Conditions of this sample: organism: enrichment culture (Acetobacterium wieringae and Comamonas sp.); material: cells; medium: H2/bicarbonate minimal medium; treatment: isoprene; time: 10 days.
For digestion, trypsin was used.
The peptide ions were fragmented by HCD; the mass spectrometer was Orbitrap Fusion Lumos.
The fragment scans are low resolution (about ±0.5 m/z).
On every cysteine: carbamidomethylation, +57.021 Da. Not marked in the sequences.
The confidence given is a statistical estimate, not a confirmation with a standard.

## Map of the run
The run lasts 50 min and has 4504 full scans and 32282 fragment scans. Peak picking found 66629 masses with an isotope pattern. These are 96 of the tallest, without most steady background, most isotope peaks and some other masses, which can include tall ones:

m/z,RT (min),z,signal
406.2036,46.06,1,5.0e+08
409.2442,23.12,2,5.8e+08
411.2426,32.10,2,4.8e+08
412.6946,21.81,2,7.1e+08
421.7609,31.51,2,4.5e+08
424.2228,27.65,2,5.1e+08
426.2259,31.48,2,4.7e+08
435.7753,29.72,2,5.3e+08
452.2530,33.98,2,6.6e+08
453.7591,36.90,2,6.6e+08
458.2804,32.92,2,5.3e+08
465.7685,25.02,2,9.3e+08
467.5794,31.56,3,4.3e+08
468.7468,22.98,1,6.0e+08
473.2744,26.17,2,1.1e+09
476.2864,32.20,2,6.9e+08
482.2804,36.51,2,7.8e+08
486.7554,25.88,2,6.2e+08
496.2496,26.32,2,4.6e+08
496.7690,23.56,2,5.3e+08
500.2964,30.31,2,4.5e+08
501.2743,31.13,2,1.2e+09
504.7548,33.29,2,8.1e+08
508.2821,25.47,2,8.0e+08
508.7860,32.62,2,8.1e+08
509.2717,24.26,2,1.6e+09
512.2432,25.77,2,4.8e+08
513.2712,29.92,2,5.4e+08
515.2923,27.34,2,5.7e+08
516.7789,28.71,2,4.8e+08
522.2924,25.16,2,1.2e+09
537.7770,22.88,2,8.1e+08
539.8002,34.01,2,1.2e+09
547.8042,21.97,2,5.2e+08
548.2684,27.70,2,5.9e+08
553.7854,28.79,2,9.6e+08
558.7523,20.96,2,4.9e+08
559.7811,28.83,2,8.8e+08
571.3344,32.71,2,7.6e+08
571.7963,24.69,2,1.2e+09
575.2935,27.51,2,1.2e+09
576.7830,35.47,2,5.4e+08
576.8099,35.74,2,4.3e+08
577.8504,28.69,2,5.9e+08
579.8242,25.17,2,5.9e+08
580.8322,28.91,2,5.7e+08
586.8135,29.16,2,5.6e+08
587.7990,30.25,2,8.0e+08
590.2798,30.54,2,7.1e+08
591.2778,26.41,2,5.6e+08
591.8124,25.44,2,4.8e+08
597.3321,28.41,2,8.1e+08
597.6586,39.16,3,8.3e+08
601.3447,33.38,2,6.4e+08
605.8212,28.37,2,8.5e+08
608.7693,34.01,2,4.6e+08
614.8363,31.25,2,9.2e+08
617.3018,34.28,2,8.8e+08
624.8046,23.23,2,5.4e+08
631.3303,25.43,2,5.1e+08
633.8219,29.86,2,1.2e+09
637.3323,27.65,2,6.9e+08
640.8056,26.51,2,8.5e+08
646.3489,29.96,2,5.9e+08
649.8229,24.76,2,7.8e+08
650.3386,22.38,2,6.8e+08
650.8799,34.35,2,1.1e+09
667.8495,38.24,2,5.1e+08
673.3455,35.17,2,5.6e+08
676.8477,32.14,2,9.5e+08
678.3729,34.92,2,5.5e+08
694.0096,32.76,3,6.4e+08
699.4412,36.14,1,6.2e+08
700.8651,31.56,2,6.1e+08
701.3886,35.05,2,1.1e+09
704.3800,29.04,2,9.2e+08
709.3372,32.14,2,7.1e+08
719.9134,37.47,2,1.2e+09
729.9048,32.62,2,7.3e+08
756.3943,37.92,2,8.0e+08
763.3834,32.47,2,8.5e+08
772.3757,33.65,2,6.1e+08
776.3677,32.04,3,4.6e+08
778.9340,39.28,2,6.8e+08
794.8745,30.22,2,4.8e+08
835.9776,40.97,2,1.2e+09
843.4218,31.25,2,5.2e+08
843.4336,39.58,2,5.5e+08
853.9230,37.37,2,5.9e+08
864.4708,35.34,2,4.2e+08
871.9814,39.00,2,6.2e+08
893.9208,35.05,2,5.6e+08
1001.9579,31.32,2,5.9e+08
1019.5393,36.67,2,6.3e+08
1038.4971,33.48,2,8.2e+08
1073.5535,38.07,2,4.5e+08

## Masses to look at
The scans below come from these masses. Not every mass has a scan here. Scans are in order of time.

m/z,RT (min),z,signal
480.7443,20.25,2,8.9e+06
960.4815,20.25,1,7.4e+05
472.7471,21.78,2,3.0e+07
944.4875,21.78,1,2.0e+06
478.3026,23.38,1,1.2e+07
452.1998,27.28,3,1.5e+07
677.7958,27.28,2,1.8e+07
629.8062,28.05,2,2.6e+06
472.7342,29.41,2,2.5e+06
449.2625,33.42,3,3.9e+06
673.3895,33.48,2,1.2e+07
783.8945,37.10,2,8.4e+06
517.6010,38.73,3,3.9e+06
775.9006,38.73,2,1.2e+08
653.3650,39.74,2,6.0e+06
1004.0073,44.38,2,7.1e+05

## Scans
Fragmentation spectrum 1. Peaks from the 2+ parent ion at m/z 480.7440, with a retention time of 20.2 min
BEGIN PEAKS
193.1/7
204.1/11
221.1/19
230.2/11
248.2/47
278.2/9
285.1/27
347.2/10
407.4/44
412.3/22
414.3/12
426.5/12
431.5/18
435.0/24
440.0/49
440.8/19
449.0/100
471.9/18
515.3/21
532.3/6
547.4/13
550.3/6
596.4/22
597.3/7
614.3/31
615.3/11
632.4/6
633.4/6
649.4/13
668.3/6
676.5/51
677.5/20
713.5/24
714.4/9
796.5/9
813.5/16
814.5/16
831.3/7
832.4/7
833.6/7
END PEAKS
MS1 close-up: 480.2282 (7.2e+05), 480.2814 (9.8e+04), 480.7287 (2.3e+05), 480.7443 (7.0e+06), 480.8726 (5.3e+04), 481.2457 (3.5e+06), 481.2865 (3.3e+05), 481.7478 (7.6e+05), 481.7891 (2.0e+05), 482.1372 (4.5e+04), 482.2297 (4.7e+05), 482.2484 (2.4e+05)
Peak annotations: 248.2 y2, 347.2 y3, 547.4 y5, 676.5 y6, 813.5 y7, 407.4 y7++, 285.1 b2, 414.3 b3, 515.3 b4, 614.3 b5, 713.5 b6, 814.5 b7, 230.2 y2-H2O, 596.4 b5-H2O, 796.5 y7-NH3 or b7-H2O, 471.9 precursor-H2O++, 615.3 b5 iso1, 677.5 y6 iso1, 714.4 b6 iso1
Proposed peptide: M[Oxidation]HETVVTK, near certain, 99%

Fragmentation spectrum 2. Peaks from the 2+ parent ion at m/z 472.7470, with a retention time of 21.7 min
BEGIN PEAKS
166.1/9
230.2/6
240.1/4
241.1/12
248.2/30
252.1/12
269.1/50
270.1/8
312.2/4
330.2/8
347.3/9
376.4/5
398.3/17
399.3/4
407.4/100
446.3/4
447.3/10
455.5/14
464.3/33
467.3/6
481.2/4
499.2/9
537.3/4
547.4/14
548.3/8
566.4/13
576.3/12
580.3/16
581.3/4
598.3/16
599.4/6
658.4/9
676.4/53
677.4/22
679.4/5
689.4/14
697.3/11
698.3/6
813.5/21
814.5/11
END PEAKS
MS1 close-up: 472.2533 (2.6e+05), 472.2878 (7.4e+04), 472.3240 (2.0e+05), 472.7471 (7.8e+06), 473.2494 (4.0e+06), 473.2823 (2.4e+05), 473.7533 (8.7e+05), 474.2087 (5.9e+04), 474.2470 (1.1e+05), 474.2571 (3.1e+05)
Against scan 1, this peptide measures about 15.99 Da lighter. Recurring here: scan 1's y2, y3, y5, y6, y7 and y7++. Shifted by that mass: scan 1's b2 to 269.1, b3 to 398.3, b4 to 499.2, b5 to 598.3, b6 to 697.3.
Peak annotations: 248.2 y2, 347.3 y3, 446.3 y4, 547.4 y5, 676.4 y6, 813.5 y7, 407.4 y7++, 269.1 b2, 398.3 b3, 499.2 b4, 598.3 b5, 697.3 b6, 230.2 y2-H2O, 658.4 y6-H2O, 252.1 b2-NH3, 481.2 b4-H2O, 580.3 b5-H2O, 679.4 b6-H2O, 241.1 a2, 399.3 b3 iso1, 581.3 b5-H2O iso1, 599.4 b5 iso1, 677.4 y6 iso1, 698.3 b6 iso1, 814.5 y7 iso1
Proposed peptide: MHETVVTK, near certain, 99%

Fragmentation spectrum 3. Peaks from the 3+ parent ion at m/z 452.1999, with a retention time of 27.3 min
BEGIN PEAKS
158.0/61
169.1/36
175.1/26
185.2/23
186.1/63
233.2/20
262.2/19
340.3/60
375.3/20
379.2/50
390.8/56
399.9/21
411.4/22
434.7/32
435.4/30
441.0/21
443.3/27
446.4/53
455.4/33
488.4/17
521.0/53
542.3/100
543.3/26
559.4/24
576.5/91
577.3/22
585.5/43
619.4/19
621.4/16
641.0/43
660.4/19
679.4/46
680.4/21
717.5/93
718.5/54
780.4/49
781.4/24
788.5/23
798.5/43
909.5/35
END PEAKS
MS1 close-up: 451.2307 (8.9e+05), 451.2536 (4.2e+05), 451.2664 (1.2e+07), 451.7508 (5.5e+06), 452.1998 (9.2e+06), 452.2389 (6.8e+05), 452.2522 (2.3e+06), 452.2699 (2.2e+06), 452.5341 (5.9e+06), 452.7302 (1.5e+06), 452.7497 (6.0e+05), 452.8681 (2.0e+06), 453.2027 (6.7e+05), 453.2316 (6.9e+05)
Peak annotations: 175.1 y1, 379.2 y3, 542.3 y4, 679.4 y5, 340.3 y5++, 780.4 y6, 909.5 y7, 455.4 y7++, 521.0 y8++, 585.5 y9++, 186.1 b2, 169.1 b2-NH3, 158.0 a2, 390.8 y6++ or y9+++, 446.4 precursor-H2O+++, 543.3 y4 iso1, 680.4 y5 iso1, 781.4 y6 iso1
Proposed peptide: GQEMETHYFGR, near certain, 99%

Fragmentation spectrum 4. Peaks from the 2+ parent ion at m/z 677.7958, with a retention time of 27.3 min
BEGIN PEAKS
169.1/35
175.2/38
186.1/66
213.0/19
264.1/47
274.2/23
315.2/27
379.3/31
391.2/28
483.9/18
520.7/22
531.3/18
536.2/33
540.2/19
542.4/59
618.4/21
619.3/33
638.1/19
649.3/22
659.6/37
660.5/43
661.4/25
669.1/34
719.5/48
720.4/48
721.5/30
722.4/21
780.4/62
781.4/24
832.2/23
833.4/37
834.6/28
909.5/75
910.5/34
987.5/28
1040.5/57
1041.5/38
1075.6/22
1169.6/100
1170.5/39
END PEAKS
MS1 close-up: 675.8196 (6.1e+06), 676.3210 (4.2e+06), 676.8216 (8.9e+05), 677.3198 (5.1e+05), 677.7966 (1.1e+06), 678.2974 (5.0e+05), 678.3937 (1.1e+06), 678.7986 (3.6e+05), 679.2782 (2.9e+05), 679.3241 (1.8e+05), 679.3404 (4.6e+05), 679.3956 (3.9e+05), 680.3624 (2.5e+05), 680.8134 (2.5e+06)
The same neutral mass as scan 3, in a different charge state and at about the same time. The peaks in common include scan 3's b2, y1, y3, y4, y6, y7 and y8++.
Peak annotations: 175.2 y1, 379.3 y3, 542.4 y4, 780.4 y6, 391.2 y6++, 909.5 y7, 1040.5 y8, 520.7 y8++, 1169.6 y9, 649.3 y10++, 186.1 b2, 315.2 b3, 169.1 b2-NH3, 669.1 precursor-H2O++, 781.4 y6 iso1, 910.5 y7 iso1, 1041.5 y8 iso1, 1170.5 y9 iso1
Proposed peptide: GQEMETHYFGR, near certain, 99%

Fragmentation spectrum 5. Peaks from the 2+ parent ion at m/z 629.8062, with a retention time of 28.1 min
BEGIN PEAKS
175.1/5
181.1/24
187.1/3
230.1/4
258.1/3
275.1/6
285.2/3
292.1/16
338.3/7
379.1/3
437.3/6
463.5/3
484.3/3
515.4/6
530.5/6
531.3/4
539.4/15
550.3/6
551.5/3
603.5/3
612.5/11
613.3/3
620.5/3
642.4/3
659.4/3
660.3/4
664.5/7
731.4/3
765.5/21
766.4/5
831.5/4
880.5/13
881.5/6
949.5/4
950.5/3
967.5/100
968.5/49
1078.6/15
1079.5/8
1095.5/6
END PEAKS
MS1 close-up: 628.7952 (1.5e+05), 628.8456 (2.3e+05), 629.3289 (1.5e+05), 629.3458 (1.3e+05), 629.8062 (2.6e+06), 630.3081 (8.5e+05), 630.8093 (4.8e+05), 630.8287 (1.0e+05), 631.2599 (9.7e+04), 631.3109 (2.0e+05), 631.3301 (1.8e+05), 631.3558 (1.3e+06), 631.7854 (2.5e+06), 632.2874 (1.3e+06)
Peak annotations: 175.1 y1, 338.3 y2, 437.3 y3, 550.3 y4, 664.5 y5, 765.5 y6, 880.5 y7, 967.5 y8, 484.3 y8++, 1095.5 y9, 292.1 b2, 379.1 b3, 949.5 y8-H2O, 1078.6 y9-NH3, 539.4 y9-H2O++, 275.1 b2-NH3, 766.4 y6 iso1, 881.5 y7 iso1, 968.5 y8 iso1, 1079.5 y9-NH3 iso1
Proposed peptide: YQSDTNLVYR, near certain, 99%

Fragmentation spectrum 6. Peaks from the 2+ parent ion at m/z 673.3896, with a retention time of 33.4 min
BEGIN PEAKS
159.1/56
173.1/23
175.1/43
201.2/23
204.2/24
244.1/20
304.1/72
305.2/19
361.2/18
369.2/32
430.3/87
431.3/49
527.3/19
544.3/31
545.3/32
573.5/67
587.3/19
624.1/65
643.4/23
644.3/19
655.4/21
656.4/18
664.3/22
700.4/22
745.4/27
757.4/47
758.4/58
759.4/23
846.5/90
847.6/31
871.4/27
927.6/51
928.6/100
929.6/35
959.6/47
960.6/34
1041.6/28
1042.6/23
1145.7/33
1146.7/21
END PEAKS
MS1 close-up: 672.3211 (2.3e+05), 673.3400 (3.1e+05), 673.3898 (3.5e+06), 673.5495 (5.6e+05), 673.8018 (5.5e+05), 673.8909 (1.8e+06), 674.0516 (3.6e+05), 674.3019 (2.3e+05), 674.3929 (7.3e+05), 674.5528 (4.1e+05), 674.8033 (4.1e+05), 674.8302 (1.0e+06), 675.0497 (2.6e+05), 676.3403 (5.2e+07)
Peak annotations: 745.4 y6, 846.5 y7, 959.6 y8, 1145.7 y9, 573.5 y9++, 624.1 y10++, 201.2 b2, 369.2 b3-H2O, 173.1 a2, 664.3 precursor-H2O++, 159.1 imm. W, 847.6 y7 iso1, 960.6 y8 iso1, 1146.7 y9 iso1
Proposed peptide: VTWLTKDELIK, near certain, 99%

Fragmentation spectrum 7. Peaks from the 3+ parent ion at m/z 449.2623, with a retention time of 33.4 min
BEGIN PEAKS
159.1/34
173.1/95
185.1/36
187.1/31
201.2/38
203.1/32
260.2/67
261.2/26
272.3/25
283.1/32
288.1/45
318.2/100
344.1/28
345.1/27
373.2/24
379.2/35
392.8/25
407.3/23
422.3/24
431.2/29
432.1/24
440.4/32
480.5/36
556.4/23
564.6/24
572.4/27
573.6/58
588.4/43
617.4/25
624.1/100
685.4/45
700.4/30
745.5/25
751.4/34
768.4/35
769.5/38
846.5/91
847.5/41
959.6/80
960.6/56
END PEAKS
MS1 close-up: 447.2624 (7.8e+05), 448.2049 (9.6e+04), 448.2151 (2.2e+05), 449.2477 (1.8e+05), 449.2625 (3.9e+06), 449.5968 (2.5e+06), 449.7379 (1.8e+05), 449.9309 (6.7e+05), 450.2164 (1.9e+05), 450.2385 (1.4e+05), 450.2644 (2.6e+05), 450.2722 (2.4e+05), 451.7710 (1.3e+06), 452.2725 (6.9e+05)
Same neutral mass as scan 6, in a different charge state and at about the same time. Recurring here: that scan's b2, y6, y7, y8, y9++ and y10++.
Peak annotations: 260.2 y2, 617.4 y5, 745.5 y6, 846.5 y7, 283.1 y7+++, 959.6 y8, 480.5 y8++, 573.6 y9++, 624.1 y10++, 201.2 b2, 564.6 y9-H2O++, 173.1 a2, 373.2 y3 or y6++, 159.1 imm. W, 847.5 y7 iso1, 960.6 y8 iso1
Proposed peptide: VTWLTKDELIK, near certain, 99%

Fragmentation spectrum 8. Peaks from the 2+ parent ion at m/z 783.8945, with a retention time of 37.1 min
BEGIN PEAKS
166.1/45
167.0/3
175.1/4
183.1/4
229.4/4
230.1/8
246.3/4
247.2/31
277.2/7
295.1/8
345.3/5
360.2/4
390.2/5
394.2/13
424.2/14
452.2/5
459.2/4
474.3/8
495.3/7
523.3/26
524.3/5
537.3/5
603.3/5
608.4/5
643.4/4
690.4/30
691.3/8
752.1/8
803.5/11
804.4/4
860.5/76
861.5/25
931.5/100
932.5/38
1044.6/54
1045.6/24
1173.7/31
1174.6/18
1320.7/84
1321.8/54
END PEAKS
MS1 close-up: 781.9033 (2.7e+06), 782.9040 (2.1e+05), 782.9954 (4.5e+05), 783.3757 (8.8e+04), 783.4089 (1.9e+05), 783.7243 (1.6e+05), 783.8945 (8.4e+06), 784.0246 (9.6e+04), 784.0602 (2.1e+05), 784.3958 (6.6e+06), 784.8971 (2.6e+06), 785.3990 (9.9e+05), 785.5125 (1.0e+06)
Peak annotations: 175.1 y1, 246.3 y2, 345.3 y3, 474.3 y4, 603.3 y5, 690.4 y6, 803.5 y7, 860.5 y8, 931.5 y9, 1044.6 y10, 1173.7 y11, 1320.7 y12, 247.2 b2, 394.2 b3, 523.3 b4, 230.1 b2-NH3, 495.3 a4, 608.4 a5, 524.3 b4 iso1, 691.3 y6 iso1, 804.4 y7 iso1, 861.5 y8 iso1, 932.5 y9 iso1, 1045.6 y10 iso1, 1174.6 y11 iso1
Proposed peptide: VM[Oxidation]FEIAGISEEVAR, near certain, 99%

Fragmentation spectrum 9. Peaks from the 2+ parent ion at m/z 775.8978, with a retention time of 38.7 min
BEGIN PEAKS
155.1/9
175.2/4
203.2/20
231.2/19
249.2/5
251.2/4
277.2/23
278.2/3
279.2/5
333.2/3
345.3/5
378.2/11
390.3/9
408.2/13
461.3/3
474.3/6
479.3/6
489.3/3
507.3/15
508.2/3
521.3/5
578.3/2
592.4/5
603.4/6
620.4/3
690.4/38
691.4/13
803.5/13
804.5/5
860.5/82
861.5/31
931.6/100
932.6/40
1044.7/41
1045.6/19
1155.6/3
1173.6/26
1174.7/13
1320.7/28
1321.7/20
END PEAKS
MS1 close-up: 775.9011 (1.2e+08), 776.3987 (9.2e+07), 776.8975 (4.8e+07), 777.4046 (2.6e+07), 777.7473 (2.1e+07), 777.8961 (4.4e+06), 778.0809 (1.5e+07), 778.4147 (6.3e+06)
Against scan 8, this peptide measures about 15.99 Da lighter. Recurring here: that scan's y5, y6, y7, y8, y9, y10, y11 and y12. Shifted by that mass: that scan's b2 to 231.2, b3 to 378.2, b4 to 507.3.
Peak annotations: 175.2 y1, 345.3 y3, 474.3 y4, 603.4 y5, 690.4 y6, 803.5 y7, 860.5 y8, 931.6 y9, 1044.7 y10, 1173.6 y11, 1320.7 y12, 231.2 b2, 378.2 b3, 507.3 b4, 620.4 b5, 691.4 b6, 1155.6 y11-H2O, 578.3 y11-H2O++, 489.3 b4-H2O, 203.2 a2, 479.3 a4, 592.4 a5, 508.2 b4 iso1, 804.5 y7 iso1, 932.6 y9 iso1, 1045.6 y10 iso1, 1174.7 y11 iso1, 1321.7 y12 iso1
Proposed peptide: VMFEIAGISEEVAR, near certain, 99%

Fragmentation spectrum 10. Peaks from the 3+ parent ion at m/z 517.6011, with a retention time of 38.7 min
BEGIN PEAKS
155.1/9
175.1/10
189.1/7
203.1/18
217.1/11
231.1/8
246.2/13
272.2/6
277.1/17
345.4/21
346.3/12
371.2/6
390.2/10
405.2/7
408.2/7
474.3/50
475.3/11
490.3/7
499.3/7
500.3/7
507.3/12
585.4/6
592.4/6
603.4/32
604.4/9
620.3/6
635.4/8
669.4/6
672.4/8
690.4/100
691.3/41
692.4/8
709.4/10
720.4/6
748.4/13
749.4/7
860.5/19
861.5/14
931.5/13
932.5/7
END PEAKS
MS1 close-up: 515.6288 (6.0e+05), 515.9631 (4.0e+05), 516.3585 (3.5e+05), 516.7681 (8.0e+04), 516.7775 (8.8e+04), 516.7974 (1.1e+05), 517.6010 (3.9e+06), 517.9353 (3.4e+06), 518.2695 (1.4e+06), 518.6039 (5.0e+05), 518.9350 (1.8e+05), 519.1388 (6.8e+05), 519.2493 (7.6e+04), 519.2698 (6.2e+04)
Same neutral mass as scan 9, in a different charge state and at about the same time. Shared peaks include that scan's b5, y1, y3, y4, y5, y6, y8 and y9.
Peak annotations: 175.1 y1, 246.2 y2, 345.4 y3, 474.3 y4, 603.4 y5, 690.4 y6, 860.5 y8, 931.5 y9, 231.1 b2, 507.3 b4, 620.3 b5, 748.4 b7, 585.4 y5-H2O, 672.4 y6-H2O, 203.1 a2, 592.4 a5, 475.3 y4 iso1, 604.4 y5 iso1, 749.4 b7 iso1, 932.5 y9 iso1
Proposed peptide: VMFEIAGISEEVAR, near certain, 99%

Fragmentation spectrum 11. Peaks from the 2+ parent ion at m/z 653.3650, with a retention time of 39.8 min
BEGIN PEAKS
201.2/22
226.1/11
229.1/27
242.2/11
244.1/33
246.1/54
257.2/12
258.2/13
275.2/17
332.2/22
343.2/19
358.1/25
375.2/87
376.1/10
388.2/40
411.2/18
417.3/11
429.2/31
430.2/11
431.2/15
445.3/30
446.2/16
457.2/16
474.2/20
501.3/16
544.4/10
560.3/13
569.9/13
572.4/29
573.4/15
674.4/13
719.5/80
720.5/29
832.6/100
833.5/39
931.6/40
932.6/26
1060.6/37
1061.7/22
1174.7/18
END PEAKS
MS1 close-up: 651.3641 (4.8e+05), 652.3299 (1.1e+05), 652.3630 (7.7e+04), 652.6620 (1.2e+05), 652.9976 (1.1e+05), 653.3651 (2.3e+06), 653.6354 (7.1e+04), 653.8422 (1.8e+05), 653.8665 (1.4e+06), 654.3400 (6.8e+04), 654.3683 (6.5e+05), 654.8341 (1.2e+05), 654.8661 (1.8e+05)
Peak annotations: 275.2 y2, 388.2 y3, 501.3 y4, 572.4 y5, 719.5 y6, 832.6 y7, 931.6 y8, 1060.6 y9, 1174.7 y10, 246.1 b2, 375.2 b3, 474.2 b4, 257.2 y2-H2O, 258.2 y2-NH3, 229.1 b2-NH3, 358.1 b3-NH3, 457.2 b4-NH3, 376.1 b3 iso1, 720.5 y6 iso1, 833.5 y7 iso1, 932.6 y8 iso1, 1061.7 y9 iso1
Proposed peptide: MNEVIFAIIQK, near certain, 99%

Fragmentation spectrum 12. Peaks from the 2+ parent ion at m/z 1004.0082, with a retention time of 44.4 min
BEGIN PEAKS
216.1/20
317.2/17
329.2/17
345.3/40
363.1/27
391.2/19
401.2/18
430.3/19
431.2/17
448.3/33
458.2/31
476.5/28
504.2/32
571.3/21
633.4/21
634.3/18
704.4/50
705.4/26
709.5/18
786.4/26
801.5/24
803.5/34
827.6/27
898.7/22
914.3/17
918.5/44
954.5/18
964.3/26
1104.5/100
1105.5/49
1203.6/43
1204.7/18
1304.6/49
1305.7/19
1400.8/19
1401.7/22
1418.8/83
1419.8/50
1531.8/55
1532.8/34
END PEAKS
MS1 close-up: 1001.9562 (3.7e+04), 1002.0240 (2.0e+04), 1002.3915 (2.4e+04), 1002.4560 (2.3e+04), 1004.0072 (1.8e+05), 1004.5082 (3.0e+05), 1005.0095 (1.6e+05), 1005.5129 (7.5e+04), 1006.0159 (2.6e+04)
Peak annotations: 391.2 y3, 504.2 y4, 633.4 y5, 704.4 y6, 803.5 y7, 918.5 y8, 1104.5 y9, 1203.6 y10, 1304.6 y11, 1418.8 y12, 1531.8 y13, 216.1 b3, 363.1 b4, 476.5 b5, 1400.8 y12-H2O, 1401.7 y12-NH3, 345.3 b4-H2O, 458.2 b5-H2O, 571.3 b6-H2O, 448.3 a5, 786.4 y7-NH3 or b8-H2O, 705.4 y6 iso1, 1105.5 y9 iso1, 1305.7 y11 iso1, 1419.8 y12 iso1, 1532.8 y13 iso1
Proposed peptide: GGTFLLNTVWDVAELDEK, near certain, 99%

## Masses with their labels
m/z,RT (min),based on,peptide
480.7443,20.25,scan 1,M[Oxidation]HETVVTK
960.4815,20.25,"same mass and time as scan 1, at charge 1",M[Oxidation]HETVVTK
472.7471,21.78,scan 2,MHETVVTK
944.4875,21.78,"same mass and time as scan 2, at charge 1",MHETVVTK
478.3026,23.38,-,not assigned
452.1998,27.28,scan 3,GQEMETHYFGR
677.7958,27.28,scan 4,GQEMETHYFGR
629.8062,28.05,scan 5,YQSDTNLVYR
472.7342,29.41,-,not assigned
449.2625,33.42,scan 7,VTWLTKDELIK
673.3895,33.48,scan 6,VTWLTKDELIK
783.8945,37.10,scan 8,VM[Oxidation]FEIAGISEEVAR
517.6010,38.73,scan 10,VMFEIAGISEEVAR
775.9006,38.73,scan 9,VMFEIAGISEEVAR
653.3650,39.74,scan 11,MNEVIFAIIQK
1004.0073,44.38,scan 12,GGTFLLNTVWDVAELDEK